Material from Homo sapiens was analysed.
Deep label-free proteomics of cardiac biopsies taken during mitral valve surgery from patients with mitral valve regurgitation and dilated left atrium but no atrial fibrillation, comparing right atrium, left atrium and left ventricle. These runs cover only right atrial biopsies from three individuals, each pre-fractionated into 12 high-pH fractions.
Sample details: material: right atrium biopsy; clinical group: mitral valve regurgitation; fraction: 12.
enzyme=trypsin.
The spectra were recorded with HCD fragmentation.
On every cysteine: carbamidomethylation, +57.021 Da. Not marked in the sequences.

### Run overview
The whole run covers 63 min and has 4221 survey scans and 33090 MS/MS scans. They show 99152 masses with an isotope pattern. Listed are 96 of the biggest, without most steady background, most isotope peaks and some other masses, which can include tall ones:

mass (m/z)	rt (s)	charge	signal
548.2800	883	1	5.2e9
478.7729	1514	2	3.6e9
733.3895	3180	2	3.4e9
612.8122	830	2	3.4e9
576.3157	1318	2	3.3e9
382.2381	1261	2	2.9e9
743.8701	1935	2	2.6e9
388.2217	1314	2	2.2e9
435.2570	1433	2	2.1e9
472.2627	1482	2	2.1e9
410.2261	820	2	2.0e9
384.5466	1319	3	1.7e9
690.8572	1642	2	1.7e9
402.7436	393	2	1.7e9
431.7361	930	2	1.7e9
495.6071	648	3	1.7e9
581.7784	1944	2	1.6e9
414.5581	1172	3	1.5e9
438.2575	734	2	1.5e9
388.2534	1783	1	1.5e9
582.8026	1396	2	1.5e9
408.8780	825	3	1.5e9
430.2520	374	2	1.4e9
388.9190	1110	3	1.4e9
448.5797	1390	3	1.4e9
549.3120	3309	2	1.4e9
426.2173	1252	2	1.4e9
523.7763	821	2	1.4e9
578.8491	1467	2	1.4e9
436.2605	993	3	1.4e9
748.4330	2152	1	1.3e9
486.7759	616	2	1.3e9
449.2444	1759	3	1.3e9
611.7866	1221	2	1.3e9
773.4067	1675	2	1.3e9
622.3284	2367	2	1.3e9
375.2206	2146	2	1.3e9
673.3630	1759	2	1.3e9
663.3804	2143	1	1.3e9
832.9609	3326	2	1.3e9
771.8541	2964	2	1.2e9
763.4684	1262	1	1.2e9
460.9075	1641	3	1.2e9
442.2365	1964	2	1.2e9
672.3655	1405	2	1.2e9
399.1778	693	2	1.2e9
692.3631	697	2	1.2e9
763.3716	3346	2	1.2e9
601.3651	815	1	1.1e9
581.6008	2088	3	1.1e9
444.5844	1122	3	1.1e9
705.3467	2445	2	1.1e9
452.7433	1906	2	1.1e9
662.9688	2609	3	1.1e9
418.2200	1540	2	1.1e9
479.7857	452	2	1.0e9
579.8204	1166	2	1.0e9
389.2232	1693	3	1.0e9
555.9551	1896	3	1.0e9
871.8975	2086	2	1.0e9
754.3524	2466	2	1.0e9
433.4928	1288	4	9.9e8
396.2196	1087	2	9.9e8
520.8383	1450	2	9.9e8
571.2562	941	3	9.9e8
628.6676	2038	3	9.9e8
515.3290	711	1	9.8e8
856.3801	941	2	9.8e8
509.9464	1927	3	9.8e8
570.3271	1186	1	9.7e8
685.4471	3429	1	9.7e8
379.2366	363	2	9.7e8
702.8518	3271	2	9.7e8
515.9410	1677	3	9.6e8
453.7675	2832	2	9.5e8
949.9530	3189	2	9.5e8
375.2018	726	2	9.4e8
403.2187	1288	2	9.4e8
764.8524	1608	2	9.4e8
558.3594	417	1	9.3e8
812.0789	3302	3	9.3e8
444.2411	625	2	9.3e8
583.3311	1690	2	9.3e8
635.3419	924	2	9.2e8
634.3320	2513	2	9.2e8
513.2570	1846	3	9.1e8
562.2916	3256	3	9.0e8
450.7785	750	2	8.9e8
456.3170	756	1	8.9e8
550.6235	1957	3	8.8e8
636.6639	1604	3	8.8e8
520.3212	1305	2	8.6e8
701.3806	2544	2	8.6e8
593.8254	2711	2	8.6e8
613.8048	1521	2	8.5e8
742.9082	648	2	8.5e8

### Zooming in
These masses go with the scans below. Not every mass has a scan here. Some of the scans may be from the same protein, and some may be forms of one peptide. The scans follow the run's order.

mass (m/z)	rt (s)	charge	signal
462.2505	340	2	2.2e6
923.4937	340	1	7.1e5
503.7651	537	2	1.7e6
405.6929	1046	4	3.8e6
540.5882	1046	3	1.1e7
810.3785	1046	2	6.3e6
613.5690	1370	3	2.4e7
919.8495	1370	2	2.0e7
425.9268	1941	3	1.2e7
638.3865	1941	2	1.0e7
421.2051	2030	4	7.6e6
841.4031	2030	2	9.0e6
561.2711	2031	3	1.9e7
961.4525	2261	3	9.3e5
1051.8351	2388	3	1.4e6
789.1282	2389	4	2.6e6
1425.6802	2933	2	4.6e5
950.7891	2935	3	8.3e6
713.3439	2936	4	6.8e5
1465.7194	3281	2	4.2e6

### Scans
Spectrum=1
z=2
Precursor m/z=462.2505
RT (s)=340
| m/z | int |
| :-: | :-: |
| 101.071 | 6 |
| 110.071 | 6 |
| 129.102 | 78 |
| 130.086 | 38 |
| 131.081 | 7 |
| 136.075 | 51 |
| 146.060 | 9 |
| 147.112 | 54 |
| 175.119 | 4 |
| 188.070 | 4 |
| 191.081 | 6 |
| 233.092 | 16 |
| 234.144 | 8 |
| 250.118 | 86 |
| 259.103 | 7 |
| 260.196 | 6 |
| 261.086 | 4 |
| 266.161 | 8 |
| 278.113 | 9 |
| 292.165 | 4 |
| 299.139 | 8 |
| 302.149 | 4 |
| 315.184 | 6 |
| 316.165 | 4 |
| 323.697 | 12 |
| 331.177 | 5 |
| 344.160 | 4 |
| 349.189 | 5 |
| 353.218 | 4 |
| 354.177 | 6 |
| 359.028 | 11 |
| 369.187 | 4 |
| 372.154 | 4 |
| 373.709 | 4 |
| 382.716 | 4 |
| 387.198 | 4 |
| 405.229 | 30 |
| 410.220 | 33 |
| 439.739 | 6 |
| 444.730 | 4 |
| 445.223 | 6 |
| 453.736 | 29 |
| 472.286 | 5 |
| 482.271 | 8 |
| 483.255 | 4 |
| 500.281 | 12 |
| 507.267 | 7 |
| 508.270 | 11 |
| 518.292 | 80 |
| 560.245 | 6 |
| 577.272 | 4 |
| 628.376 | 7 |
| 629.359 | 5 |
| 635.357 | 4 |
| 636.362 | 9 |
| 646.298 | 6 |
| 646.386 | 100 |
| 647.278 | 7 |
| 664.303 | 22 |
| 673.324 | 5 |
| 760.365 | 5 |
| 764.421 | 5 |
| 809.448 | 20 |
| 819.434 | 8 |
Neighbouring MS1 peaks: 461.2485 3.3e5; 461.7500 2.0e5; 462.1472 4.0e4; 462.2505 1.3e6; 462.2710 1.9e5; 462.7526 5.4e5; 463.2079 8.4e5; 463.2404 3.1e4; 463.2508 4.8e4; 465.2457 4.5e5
Best match: NYKGNSIK, very strong, 99%
From: COP9 signalosome complex subunit 1 (GPS1, Q13098)
Peak assignments: 129.102 [y1-H2O], 130.086 [y1-NH3], 136.075 [Y immonium], 147.112 [y1], 250.118 [a2], 259.103 [int GNS], 260.196 [y2], 261.086 [b2-NH3], 278.113 [b2], 292.165 [int YK], 315.184 [y6-NH3++], 323.697 [y6++], 349.189 [int YKG], 387.198 [int KGNS], 405.229 [y7++], 453.736 [precursor-NH3++], 500.281 [y5-H2O], 518.292 [y5], 560.245 [b5-NH3], 577.272 [b5], 628.376 [y6-H2O], 629.359 [y6-NH3], 646.298 [b6-H2O], 646.386 [y6], 647.278 [b6-NH3], 664.303 [b6], 760.365 [b7-NH3], 809.448 [y7]

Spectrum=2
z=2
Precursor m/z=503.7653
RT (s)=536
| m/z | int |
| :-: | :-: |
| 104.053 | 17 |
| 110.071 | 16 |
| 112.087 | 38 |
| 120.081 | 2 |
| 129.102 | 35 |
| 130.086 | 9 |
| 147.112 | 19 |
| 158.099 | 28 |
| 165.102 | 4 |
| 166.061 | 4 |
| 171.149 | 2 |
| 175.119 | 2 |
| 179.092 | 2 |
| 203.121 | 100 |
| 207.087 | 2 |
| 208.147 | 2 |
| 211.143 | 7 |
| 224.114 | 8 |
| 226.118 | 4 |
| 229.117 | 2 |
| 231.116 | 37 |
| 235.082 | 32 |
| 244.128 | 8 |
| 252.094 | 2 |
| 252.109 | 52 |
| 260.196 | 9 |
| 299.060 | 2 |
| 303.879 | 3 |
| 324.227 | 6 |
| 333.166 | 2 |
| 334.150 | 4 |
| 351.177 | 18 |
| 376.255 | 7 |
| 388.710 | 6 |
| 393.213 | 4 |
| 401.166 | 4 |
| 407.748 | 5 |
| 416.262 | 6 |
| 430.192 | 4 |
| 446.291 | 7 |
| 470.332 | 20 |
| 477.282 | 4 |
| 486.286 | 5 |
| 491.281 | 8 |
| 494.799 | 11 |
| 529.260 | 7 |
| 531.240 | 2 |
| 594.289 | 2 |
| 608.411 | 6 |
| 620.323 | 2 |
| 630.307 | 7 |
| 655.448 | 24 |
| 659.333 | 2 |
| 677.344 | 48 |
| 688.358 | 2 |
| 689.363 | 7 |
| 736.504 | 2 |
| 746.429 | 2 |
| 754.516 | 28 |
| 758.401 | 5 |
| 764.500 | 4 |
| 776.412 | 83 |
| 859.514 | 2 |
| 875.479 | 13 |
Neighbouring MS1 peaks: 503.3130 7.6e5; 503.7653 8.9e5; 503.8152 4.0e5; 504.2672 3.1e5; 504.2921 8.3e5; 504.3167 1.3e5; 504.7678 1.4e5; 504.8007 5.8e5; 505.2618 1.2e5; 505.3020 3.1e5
Best match: MVVGEDKTK, very strong, 99%
From: Phosphatidate cytidylyltransferase, mitochondrial (TAMM41, Q96BW9)
Peak assignments: 104.053 [M immonium], 129.102 [y1-H2O], 130.086 [y1-NH3], 147.112 [y1], 203.121 [a2], 231.116 [b2], 244.128 [int DK], 376.255 [y3], 388.710 [y7++], 401.166 [int VGED], 430.192 [int GEDK], 491.281 [y4], 620.323 [y5], 659.333 [y6-H2O], 677.344 [y6], 758.401 [y7-H2O], 776.412 [y7], 875.479 [y8]
Apparently also in the isolation window: NHVGKPLLK [z=2] - 252.109 [b2], 260.196 [y2], 351.177 [b3], 470.332 [y4], 655.448 [y6], 746.429 [b7], 754.516 [y7], 859.514 [b8]

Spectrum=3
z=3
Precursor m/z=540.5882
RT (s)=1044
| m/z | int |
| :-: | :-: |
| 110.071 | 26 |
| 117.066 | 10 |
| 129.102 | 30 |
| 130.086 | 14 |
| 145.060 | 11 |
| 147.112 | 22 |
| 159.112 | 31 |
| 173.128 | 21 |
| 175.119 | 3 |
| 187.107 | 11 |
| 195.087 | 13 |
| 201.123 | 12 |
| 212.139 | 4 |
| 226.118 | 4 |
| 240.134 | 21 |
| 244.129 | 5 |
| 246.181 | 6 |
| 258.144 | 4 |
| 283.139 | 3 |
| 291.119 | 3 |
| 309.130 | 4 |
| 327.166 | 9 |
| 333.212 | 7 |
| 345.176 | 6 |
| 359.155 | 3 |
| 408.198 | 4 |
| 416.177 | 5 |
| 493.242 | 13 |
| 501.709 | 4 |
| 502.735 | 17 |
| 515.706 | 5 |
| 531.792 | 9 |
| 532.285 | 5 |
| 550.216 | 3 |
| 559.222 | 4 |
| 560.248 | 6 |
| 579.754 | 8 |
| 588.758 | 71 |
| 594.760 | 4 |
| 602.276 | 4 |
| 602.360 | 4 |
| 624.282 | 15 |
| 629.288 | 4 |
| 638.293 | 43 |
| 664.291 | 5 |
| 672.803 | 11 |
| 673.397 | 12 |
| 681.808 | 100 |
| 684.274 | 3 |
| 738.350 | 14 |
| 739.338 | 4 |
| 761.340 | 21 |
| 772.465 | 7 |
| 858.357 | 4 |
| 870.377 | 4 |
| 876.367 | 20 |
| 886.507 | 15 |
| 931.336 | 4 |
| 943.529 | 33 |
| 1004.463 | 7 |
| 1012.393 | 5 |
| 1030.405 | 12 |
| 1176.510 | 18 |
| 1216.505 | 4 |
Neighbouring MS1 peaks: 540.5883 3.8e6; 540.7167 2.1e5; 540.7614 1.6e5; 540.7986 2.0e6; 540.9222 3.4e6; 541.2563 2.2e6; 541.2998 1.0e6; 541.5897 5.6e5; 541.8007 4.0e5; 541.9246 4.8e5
Best match: GSLSVGDKDHMCSVK, very strong, 99%
From: Prostacyclin synthase (PTGIS, Q16647)
Peak assignments: 110.071 [H immonium], 117.066 [a2], 129.102 [y1-H2O], 130.086 [y1-NH3], 145.060 [b2], 147.112 [y1], 159.112 [int SV-CO], 173.128 [int SL-CO], 187.107 [int SV], 201.123 [int SL], 240.134 [b3-H2O], 244.129 [int DK], 246.181 [y2], 258.144 [b3], 327.166 [b4-H2O], 333.212 [y3], 345.176 [b4], 359.155 [int DKD], 416.177 [int GDKD], 493.242 [y4], 502.735 [y8++], 560.248 [y9++], 579.754 [y10-H2O++], 588.758 [y10++], 624.282 [y5], 629.288 [y11-H2O++], 638.293 [y11++], 672.803 [y12-H2O++], 681.808 [y12++], 738.350 [y13++], 761.340 [y6], 858.357 [y7-H2O], 876.367 [y7], 1004.463 [y8], 1176.510 [y10]
Apparently also in the isolation window: HGNVASLVQR [z=2] - 175.119 [y1], 195.087 [b2], 309.130 [b3], 408.198 [b4], 602.360 [y5], 673.397 [y6], 772.465 [y7], 886.507 [y8], 943.529 [y9]

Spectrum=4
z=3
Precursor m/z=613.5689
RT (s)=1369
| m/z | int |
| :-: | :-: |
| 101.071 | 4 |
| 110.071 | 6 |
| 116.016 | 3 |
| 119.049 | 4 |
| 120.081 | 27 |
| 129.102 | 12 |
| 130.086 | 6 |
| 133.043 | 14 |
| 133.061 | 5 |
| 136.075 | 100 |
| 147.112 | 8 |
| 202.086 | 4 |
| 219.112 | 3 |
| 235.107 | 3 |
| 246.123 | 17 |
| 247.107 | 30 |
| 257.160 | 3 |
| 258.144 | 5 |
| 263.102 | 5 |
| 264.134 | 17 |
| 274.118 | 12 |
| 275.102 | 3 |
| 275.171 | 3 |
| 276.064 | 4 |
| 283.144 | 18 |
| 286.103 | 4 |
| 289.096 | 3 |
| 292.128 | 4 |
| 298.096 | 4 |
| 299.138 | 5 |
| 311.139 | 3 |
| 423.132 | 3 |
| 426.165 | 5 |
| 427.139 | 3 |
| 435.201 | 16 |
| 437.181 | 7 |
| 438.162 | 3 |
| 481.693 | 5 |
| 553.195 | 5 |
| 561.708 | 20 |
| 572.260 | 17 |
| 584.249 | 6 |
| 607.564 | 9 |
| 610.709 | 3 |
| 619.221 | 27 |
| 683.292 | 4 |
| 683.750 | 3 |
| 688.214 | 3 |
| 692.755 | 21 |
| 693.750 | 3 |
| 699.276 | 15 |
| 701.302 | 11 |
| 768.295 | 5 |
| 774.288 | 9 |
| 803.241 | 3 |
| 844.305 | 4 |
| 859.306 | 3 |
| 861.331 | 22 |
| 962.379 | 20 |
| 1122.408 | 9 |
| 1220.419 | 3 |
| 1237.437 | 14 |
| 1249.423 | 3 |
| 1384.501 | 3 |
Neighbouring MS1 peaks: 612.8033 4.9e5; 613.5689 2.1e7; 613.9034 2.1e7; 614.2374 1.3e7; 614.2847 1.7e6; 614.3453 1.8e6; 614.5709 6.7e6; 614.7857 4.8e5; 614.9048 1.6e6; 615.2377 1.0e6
Best match: QYYFDCTCEHCQK, very strong, 99%
From: Histone-lysine N-methyltransferase SMYD1 (SMYD1, Q8NB12)
Peak assignments: 101.071 [a1], 110.071 [H immonium], 120.081 [F immonium], 129.102 [y1-H2O], 130.086 [y1-NH3], 133.043 [C(cam) immonium], 136.075 [Y immonium], 147.112 [y1], 235.107 [int FD-CO], 257.160 [y2-H2O], 258.144 [y2-NH3], 263.102 [int FD], 264.134 [a2], 274.118 [b2-H2O], 275.102 [b2-NH3], 275.171 [y2], 276.064 [int DC], 283.144 [int YF-CO], 289.096 [int CQ], 292.128 [b2], 298.096 [int HC], 311.139 [int YF], 423.132 [int FDC], 426.165 [int YFD], 427.139 [int CEH], 435.201 [y3], 437.181 [b3-H2O], 438.162 [b3-NH3], 481.693 [y7++], 553.195 [y8-NH3++], 561.708 [y8++], 572.260 [y4], 584.249 [b4-H2O], 607.564 [precursor-H2O+++], 610.709 [y9-NH3++], 619.221 [y9++], 683.292 [y5-H2O], 683.750 [y10-H2O++], 692.755 [y10++], 693.750 [b10-H2O++], 699.276 [b5-H2O], 701.302 [y5], 774.288 [y11++], 844.305 [y6-NH3], 859.306 [b6-H2O], 861.331 [y6], 962.379 [y7], 1122.408 [y8], 1220.419 [y9-NH3], 1237.437 [y9], 1249.423 [b9-H2O], 1384.501 [y10]

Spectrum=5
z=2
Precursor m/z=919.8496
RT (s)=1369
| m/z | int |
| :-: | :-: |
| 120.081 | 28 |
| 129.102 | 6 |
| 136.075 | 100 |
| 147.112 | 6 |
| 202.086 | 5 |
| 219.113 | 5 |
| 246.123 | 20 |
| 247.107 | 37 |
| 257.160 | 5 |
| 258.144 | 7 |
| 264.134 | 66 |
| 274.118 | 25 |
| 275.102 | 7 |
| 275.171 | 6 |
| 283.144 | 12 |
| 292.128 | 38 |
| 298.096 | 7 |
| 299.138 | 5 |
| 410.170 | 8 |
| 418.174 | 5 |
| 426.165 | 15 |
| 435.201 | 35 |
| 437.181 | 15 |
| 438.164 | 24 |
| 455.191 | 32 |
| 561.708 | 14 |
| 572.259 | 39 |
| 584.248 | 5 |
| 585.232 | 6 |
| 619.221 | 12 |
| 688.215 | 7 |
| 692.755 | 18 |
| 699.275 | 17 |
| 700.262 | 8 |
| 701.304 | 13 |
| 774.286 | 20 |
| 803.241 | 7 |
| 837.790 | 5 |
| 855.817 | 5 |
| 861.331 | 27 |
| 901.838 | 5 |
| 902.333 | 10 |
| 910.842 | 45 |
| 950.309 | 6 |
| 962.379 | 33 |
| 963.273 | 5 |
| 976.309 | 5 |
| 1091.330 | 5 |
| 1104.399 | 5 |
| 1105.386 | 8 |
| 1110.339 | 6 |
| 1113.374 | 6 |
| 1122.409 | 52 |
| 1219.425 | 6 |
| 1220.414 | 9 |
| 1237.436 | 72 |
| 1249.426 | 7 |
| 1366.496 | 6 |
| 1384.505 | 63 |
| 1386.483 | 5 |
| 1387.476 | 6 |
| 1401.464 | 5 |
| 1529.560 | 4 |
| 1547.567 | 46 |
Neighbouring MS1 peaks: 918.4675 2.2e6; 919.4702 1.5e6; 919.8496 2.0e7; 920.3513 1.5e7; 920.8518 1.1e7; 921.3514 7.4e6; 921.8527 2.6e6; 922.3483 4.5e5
Same neutral mass as scan 4, in a different charge state and at about the same time. Recurring here: that scan's y7, y8, y8++, y9, y9++, y10, y10++ and y11++.
Best match: QYYFDCTCEHCQK, very strong, 99%
From: Histone-lysine N-methyltransferase SMYD1 (SMYD1, Q8NB12)
Peak assignments: 120.081 [F immonium], 129.102 [y1-H2O], 136.075 [Y immonium], 147.112 [y1], 257.160 [y2-H2O], 258.144 [y2-NH3], 264.134 [a2], 274.118 [b2-H2O], 275.102 [b2-NH3], 275.171 [y2], 292.128 [b2], 298.096 [int HC], 418.174 [y3-NH3], 426.165 [int YFD], 435.201 [y3], 437.181 [b3-H2O], 438.164 [b3-NH3], 455.191 [b3], 561.708 [y8++], 572.259 [y4], 584.248 [b4-H2O], 585.232 [b4-NH3], 619.221 [y9++], 692.755 [y10++], 699.275 [b5-H2O], 700.262 [b5-NH3], 701.304 [y5], 774.286 [y11++], 837.790 [b12-H2O++], 855.817 [y12++], 861.331 [y6], 910.842 [precursor-H2O++], 962.379 [y7], 1104.399 [y8-H2O], 1105.386 [y8-NH3], 1122.409 [y8], 1219.425 [y9-H2O], 1220.414 [y9-NH3], 1237.436 [y9], 1249.426 [b9-H2O], 1366.496 [y10-H2O], 1384.505 [y10], 1386.483 [b10-H2O], 1387.476 [b10-NH3], 1529.560 [y11-H2O], 1547.567 [y11]

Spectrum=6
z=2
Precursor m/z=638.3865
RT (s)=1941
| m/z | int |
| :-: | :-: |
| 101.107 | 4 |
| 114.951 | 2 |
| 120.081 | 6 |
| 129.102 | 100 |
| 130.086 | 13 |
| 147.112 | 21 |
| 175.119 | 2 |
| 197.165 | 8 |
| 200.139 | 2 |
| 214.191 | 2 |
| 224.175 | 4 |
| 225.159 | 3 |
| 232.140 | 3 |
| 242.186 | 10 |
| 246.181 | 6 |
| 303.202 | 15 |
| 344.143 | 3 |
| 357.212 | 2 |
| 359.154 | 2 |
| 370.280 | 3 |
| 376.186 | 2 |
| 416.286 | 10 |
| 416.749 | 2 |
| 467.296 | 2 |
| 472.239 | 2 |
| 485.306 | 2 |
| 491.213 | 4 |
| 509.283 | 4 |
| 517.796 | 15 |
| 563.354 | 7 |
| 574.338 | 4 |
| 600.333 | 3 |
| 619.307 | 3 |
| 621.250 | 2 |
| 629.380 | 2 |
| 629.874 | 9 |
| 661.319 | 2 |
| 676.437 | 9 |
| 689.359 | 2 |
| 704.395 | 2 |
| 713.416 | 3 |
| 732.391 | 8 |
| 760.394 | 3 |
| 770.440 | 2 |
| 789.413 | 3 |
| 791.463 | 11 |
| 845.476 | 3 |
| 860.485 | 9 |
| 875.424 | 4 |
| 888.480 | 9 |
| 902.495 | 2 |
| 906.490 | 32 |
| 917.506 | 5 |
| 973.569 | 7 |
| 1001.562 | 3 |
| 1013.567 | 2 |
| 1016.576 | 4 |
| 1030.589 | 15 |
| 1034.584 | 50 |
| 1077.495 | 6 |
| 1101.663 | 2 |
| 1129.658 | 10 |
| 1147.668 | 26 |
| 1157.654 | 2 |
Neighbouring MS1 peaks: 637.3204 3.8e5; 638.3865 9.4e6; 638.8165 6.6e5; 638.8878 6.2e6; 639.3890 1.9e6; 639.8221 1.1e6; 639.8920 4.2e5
Best match: KLKDDLFLGVK, very strong, 99%
From: Histone-lysine N-methyltransferase SMYD1 (SMYD1, Q8NB12)
Peak assignments: 101.107 [a1], 120.081 [F immonium], 129.102 [y1-H2O], 130.086 [y1-NH3], 147.112 [y1], 214.191 [a2], 224.175 [b2-H2O], 225.159 [b2-NH3], 242.186 [b2], 246.181 [y2], 303.202 [y3], 344.143 [int DDL], 357.212 [b6++], 359.154 [int KDD], 370.280 [b3], 376.186 [int DLF], 416.286 [y4], 467.296 [b4-H2O], 472.239 [int LKDD], 485.306 [b4], 491.213 [int DDLF], 509.283 [y9-NH3++], 517.796 [y9++], 563.354 [y5], 574.338 [y10++], 600.333 [b5], 629.380 [precursor-H2O++], 629.874 [precursor-NH3++], 676.437 [y6], 713.416 [b6], 791.463 [y7], 860.485 [b7], 888.480 [y8-H2O], 906.490 [y8], 973.569 [b8], 1013.567 [b9-NH3], 1016.576 [y9-H2O], 1030.589 [b9], 1034.584 [y9], 1101.663 [a10], 1129.658 [b10], 1147.668 [y10]

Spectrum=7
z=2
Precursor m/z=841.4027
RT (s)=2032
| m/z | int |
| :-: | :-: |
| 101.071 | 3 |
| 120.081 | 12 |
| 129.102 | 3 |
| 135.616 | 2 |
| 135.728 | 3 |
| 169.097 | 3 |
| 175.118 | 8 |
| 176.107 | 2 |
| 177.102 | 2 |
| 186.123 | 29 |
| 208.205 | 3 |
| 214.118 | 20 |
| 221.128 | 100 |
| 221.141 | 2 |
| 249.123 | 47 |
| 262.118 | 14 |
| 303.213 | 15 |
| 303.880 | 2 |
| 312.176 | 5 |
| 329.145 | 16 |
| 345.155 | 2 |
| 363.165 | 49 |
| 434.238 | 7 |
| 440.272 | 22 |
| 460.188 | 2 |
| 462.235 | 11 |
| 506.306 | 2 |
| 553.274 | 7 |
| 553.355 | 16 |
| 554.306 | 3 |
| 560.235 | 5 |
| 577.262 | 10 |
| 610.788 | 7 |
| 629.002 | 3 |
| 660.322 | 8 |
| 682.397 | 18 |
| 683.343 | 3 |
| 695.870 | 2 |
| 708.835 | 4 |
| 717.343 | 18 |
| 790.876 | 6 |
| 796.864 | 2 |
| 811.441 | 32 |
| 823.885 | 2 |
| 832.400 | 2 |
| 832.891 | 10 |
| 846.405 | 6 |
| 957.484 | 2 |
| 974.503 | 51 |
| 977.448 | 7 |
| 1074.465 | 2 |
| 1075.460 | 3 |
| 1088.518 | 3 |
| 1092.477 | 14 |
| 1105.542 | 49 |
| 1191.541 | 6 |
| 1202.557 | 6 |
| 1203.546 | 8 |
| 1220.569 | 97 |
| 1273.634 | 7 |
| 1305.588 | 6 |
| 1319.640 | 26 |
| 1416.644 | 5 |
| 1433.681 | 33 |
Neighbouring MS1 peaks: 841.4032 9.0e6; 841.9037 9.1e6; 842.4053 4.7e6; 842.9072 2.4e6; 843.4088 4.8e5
Best match: TFNVDMYEEIHRK, very strong, 99%
From: COP9 signalosome complex subunit 1 (GPS1, Q13098)
Peak assignments: 120.081 [F immonium], 129.102 [y1-H2O], 186.123 [int NV-CO], 214.118 [int NV], 221.128 [a2], 249.123 [b2], 262.118 [int FN], 303.213 [y2], 329.145 [int NVD], 345.155 [b3-H2O], 363.165 [b3], 434.238 [a4], 440.272 [y3], 460.188 [int NVDM], 462.235 [b4], 553.274 [y8++], 553.355 [y4], 560.235 [b5-NH3], 577.262 [b5], 610.788 [y9++], 660.322 [y10++], 682.397 [y5], 708.835 [y11-NH3++], 717.343 [y11++], 790.876 [y12++], 811.441 [y6], 832.400 [precursor-H2O++], 832.891 [precursor-NH3++], 957.484 [y7-NH3], 974.503 [y7], 1088.518 [y8-NH3], 1105.542 [y8], 1202.557 [y9-H2O], 1203.546 [y9-NH3], 1220.569 [y9], 1319.640 [y10], 1416.644 [y11-NH3], 1433.681 [y11]

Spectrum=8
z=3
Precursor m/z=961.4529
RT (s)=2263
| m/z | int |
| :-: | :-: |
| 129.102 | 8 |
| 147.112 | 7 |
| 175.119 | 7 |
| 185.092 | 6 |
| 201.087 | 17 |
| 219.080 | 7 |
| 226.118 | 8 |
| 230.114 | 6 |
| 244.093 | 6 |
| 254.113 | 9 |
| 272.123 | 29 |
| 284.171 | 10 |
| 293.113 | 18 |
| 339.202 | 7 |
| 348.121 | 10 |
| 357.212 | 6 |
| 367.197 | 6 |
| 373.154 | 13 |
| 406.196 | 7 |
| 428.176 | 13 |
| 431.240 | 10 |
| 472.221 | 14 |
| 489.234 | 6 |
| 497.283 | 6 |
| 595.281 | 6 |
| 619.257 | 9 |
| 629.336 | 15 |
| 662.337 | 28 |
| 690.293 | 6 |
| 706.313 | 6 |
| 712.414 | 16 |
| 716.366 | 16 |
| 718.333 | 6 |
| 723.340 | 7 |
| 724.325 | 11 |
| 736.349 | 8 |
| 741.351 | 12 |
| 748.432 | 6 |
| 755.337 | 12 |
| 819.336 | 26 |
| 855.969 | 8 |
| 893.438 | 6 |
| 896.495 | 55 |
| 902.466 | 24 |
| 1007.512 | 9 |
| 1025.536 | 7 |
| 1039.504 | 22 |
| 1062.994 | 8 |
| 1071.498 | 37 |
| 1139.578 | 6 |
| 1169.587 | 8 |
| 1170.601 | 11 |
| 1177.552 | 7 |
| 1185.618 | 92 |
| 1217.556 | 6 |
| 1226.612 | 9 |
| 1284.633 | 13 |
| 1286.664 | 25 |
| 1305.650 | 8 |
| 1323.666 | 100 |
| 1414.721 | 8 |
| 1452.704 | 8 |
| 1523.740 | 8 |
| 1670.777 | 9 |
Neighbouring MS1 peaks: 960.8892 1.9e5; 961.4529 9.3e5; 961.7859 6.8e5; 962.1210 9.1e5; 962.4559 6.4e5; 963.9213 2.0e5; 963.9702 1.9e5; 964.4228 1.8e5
Best match: EAALNNQPM[+15.9949]QVM[+15.9949]AEPSNEPSPALFHK, very strong, 99%
From: Histone-lysine N-methyltransferase SMYD1 (SMYD1, Q8NB12)
Peak assignments: 129.102 [y1-H2O], 147.112 [y1], 185.092 [int PS], 201.087 [b2], 219.080 [int M[+15.9949]A], 226.118 [int QP], 244.093 [int NE], 254.113 [b3-H2O], 272.123 [b3], 284.171 [y2], 348.121 [int M[+15.9949]AE], 367.197 [b4-H2O], 373.154 [int QPM[+15.9949]], 428.176 [int EPSN], 431.240 [y3], 472.221 [int PM[+15.9949]QV], 595.281 [b6-H2O], 619.257 [int PM[+15.9949]QVM[+15.9949]], 662.337 [y12++], 690.293 [int PM[+15.9949]QVM[+15.9949]A], 712.414 [y6], 723.340 [b7-H2O], 724.325 [b7-NH3], 741.351 [b7], 896.495 [y8], 1025.536 [y9], 1039.504 [y19-CH4SO++], 1062.994 [y19-NH3++], 1071.498 [y19++], 1139.578 [y10], 1226.612 [y11], 1305.650 [y12-H2O], 1323.666 [y12], 1452.704 [y13], 1523.740 [y14], 1670.777 [y15]

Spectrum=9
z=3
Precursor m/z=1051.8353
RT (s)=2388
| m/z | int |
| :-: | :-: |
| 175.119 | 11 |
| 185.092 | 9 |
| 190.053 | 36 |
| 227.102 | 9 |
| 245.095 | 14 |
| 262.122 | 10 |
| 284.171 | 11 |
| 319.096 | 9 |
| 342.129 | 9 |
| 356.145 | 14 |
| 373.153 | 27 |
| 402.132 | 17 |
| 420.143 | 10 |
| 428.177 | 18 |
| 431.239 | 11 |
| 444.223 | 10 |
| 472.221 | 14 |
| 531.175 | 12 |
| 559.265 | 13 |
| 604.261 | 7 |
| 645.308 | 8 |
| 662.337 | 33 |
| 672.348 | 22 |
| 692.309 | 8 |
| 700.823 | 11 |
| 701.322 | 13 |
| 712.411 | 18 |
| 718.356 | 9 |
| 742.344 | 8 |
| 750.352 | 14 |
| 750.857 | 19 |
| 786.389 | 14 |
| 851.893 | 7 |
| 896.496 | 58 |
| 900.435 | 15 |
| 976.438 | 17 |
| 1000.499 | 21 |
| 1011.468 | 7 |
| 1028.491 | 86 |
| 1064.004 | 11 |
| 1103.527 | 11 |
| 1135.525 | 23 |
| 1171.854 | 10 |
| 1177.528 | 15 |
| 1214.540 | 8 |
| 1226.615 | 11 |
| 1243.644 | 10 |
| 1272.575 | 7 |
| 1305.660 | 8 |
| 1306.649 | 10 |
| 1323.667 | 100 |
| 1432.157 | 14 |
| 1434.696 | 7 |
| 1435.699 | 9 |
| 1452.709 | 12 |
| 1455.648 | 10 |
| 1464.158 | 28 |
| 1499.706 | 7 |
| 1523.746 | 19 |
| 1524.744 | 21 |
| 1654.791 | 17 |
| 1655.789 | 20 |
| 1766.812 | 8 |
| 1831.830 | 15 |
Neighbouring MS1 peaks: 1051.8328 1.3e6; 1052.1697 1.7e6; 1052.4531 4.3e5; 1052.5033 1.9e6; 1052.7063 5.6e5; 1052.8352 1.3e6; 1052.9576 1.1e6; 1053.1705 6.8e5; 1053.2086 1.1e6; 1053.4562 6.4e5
Against scan 8, the neutral mass is about 271.15 Da heavier. The peaks in common include scan 8's y3, y6, y8, y11, y12, y12++, y13 and y14.
Best match: MREAALNNQPM[+15.9949]QVMAEPSNEPSPALFHK, very strong, 99%
From: Histone-lysine N-methyltransferase SMYD1 (SMYD1, Q8NB12)
Peak assignments: 185.092 [int PS], 227.102 [int EP], 245.095 [int PM[+15.9949]], 284.171 [y2], 373.153 [int QPM[+15.9949]], 428.177 [int EPSN], 431.239 [y3], 472.221 [int PM[+15.9949]QV], 559.265 [b5], 662.337 [y12++], 672.348 [b6], 692.309 [b12-NH3++], 700.823 [b12++], 701.322 [b12++ 13C], 712.411 [y6], 750.352 [b13++], 750.857 [b13++ 13C], 786.389 [b7], 896.496 [y8], 900.435 [b8], 1000.499 [a9], 1011.468 [b9-NH3], 1028.491 [b9], 1226.615 [y11], 1272.575 [b11], 1305.660 [y12-H2O], 1306.649 [y12-NH3], 1323.667 [y12], 1434.696 [y13-H2O], 1435.699 [b13-CH4SO], 1452.709 [y13], 1499.706 [b13], 1523.746 [y14], 1524.744 [y14 13C], 1654.791 [y15], 1655.789 [y15 13C]

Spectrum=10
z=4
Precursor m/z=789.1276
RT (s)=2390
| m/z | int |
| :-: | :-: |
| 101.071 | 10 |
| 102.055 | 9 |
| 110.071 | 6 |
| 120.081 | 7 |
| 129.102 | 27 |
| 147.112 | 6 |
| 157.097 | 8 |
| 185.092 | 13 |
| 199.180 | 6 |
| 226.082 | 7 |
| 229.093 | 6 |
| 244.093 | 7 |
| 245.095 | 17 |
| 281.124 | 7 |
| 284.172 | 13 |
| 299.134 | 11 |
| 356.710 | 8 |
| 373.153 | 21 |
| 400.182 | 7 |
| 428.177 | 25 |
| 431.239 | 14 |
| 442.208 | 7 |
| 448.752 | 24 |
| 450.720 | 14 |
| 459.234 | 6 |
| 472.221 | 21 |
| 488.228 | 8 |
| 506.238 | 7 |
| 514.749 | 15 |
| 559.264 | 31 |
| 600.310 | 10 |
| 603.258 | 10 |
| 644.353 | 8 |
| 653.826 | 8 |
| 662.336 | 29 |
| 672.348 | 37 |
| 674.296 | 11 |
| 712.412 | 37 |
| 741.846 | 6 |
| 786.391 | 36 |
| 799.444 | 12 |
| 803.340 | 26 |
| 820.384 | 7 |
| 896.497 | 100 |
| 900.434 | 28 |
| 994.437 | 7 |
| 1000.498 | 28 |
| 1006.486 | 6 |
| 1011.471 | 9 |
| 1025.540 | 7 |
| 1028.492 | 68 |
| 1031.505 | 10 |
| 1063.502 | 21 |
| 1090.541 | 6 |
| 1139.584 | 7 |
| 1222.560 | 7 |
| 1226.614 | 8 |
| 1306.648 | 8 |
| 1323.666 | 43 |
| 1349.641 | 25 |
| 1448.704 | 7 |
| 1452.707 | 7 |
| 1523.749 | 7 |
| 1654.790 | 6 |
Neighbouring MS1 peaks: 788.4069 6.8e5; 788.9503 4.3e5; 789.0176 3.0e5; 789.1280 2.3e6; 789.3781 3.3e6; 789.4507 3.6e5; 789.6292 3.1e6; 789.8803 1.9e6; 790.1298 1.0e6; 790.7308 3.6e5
The same neutral mass as scan 9, in a different charge state and at about the same time. The peaks in common include scan 9's y6, y8, y11, y12, y12++, y13, y14 and y15.
Best match: MREAALNNQPM[+15.9949]QVMAEPSNEPSPALFHK, moderate, 80%; MREAALNNQPMQVM[+15.9949]AEPSNEPSPALFHK, very weak, 15%
These differ only in where the modification sits.
From: Histone-lysine N-methyltransferase SMYD1 (SMYD1, Q8NB12)
Peak assignments for the first candidate: 101.071 [Q immonium], 102.055 [E immonium], 110.071 [H immonium], 120.081 [F immonium], 129.102 [y1-H2O], 147.112 [y1], 157.097 [int PS-CO], 185.092 [int PS], 226.082 [int NE-H2O], 229.093 [int NN], 244.093 [int NE], 245.095 [int PM[+15.9949]], 281.124 [int PSN-H2O], 284.172 [y2], 299.134 [int PSN], 356.710 [y6++], 373.153 [int QPM[+15.9949]], 428.177 [int EPSN], 431.239 [y3], 442.208 [b8-NH3++], 448.752 [y8++], 450.720 [b8++], 472.221 [int PM[+15.9949]QV], 488.228 [b4], 506.238 [b9-NH3++], 514.749 [b9++], 559.264 [b5], 603.258 [int PM[+15.9949]QVM], 644.353 [a6], 653.826 [y12-NH3++], 662.336 [y12++], 672.348 [b6], 674.296 [int PM[+15.9949]QVMA], 712.412 [y6], 741.846 [b13-NH3++], 786.391 [b7], 799.444 [y7], 896.497 [y8], 900.434 [b8], 1000.498 [a9], 1011.471 [b9-NH3], 1025.540 [y9], 1028.492 [b9], 1031.505 [y19-CH4SO++], 1063.502 [y19++], 1139.584 [y10], 1226.614 [y11], 1306.648 [y12-NH3], 1323.666 [y12], 1452.707 [y13], 1523.749 [y14], 1654.790 [y15]

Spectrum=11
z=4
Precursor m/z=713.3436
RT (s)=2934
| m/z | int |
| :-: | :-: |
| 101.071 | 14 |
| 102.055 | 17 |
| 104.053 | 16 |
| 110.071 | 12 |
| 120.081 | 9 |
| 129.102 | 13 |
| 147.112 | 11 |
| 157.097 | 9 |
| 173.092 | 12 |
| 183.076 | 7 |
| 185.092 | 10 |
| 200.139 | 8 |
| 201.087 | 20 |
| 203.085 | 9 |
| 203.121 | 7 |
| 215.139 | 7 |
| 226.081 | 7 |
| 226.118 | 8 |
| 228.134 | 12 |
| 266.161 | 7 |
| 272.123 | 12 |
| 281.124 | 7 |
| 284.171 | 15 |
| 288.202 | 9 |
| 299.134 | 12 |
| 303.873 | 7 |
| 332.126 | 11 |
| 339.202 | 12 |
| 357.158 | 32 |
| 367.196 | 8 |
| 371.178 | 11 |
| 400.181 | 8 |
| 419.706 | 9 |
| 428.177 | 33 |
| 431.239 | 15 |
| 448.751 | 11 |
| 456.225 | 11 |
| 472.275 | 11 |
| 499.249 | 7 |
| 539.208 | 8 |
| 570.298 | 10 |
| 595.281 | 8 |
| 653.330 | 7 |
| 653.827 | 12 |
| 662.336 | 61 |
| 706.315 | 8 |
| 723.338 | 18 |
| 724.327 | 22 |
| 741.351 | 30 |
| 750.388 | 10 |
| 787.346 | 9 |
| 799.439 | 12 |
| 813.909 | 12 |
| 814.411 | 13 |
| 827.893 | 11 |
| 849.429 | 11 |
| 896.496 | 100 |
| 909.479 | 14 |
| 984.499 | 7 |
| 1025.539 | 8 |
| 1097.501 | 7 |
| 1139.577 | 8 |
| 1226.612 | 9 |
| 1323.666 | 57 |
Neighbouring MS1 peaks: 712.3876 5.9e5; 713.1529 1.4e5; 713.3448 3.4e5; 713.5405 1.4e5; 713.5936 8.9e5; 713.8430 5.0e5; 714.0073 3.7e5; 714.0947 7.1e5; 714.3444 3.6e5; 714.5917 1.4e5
Compared with scan 8, the neutral mass is about 31.99 Da lighter. Recurring here: scan 8's y2, y3, y8, y9, y10, y11, y12 and y12++.
Best match: EAALNNQPMQVMAEPSNEPSPALFHK, very strong, 99%
From: Histone-lysine N-methyltransferase SMYD1 (SMYD1, Q8NB12)
Peak assignments: 101.071 [Q immonium], 102.055 [a1], 104.053 [M immonium], 110.071 [H immonium], 120.081 [F immonium], 129.102 [y1-H2O], 147.112 [y1], 157.097 [int PS-CO], 173.092 [a2], 183.076 [b2-H2O], 185.092 [int PS], 200.139 [int LN-CO], 201.087 [b2], 203.085 [int MA], 226.118 [int QP], 228.134 [int LN], 266.161 [y2-H2O], 272.123 [b3], 281.124 [int PSN-H2O], 284.171 [y2], 299.134 [int PSN], 332.126 [int MAE], 357.158 [int QPM], 367.196 [b4-H2O], 428.177 [int EPSN], 431.239 [y3], 448.751 [y8++], 456.225 [int PMQV], 499.249 [b5], 570.298 [y10++], 595.281 [b6-H2O], 653.330 [y12-H2O++], 653.827 [y12-NH3++], 662.336 [y12++], 723.338 [b7-H2O], 724.327 [b7-NH3], 741.351 [b7], 799.439 [y7], 827.893 [y15++], 896.496 [y8], 1025.539 [y9], 1097.501 [b10], 1139.577 [y10], 1226.612 [y11], 1323.666 [y12]

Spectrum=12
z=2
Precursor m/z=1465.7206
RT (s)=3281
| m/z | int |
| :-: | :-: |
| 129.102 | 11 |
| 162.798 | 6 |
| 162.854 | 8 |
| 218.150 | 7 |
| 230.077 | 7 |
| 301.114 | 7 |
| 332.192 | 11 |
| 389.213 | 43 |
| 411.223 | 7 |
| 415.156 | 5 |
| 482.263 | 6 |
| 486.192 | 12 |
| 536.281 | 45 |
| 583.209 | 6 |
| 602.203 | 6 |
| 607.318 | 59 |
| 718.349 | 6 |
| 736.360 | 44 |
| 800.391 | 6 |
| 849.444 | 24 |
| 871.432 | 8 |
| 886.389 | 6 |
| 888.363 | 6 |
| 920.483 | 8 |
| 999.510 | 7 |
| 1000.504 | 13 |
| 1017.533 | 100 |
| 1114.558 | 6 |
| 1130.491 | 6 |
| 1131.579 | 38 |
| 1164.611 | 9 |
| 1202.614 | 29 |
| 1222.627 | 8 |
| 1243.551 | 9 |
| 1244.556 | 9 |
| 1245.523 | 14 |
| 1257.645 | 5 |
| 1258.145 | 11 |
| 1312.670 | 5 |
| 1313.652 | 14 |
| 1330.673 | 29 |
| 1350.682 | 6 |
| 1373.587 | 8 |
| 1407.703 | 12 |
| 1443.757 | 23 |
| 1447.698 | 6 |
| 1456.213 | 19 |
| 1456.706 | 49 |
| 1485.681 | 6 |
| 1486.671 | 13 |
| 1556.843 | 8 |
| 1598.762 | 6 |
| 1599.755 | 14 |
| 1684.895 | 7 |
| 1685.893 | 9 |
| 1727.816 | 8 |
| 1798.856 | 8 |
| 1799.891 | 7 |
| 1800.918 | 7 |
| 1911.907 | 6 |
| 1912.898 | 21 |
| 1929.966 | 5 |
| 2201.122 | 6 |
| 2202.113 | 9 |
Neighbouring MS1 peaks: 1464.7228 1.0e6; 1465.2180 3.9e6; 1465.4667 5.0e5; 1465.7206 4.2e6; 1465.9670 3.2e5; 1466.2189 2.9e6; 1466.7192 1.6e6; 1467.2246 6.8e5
Best match: not identified

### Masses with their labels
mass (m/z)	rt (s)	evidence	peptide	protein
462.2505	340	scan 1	NYKGNSIK	GPS1
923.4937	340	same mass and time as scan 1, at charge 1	NYKGNSIK	GPS1
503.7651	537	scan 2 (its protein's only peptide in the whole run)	MVVGEDKTK	TAMM41 (rests on one peptide)
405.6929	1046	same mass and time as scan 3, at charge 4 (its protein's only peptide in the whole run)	GSLSVGDKDHMCSVK	PTGIS (rests on one peptide)
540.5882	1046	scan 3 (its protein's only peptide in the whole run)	GSLSVGDKDHMCSVK	PTGIS (rests on one peptide)
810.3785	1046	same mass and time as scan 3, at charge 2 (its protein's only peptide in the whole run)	GSLSVGDKDHMCSVK	PTGIS (rests on one peptide)
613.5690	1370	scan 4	QYYFDCTCEHCQK	SMYD1
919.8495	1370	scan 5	QYYFDCTCEHCQK	SMYD1
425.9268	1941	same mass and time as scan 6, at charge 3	KLKDDLFLGVK	SMYD1
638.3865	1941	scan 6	KLKDDLFLGVK	SMYD1
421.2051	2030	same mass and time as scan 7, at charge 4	TFNVDMYEEIHRK	GPS1
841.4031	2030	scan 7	TFNVDMYEEIHRK	GPS1
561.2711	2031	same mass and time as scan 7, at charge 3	TFNVDMYEEIHRK	GPS1
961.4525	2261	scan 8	EAALNNQPM[+15.9949]QVM[+15.9949]AEPSNEPSPALFHK	SMYD1
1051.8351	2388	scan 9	MREAALNNQPM[+15.9949]QVMAEPSNEPSPALFHK	SMYD1
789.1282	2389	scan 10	MREAALNNQPM[+15.9949]QVMAEPSNEPSPALFHK (site uncertain)	SMYD1
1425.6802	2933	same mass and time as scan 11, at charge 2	EAALNNQPMQVMAEPSNEPSPALFHK	SMYD1
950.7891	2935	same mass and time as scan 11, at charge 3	EAALNNQPMQVMAEPSNEPSPALFHK	SMYD1
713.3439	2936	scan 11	EAALNNQPMQVMAEPSNEPSPALFHK	SMYD1
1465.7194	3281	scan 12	unknown	-

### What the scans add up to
- Scans 1 and 7: 2 peptides of COP9 signalosome complex subunit 1 (GPS1, Q13098). These scans cover residues 85-97 and 151-158 of its 491 residues.
- Scans 4, 5, 6, 8, 9, 10 and 11: 4 peptides of Histone-lysine N-methyltransferase SMYD1 (SMYD1, Q8NB12). These scans cover residues 269-292 and 461-488 of its 490 residues.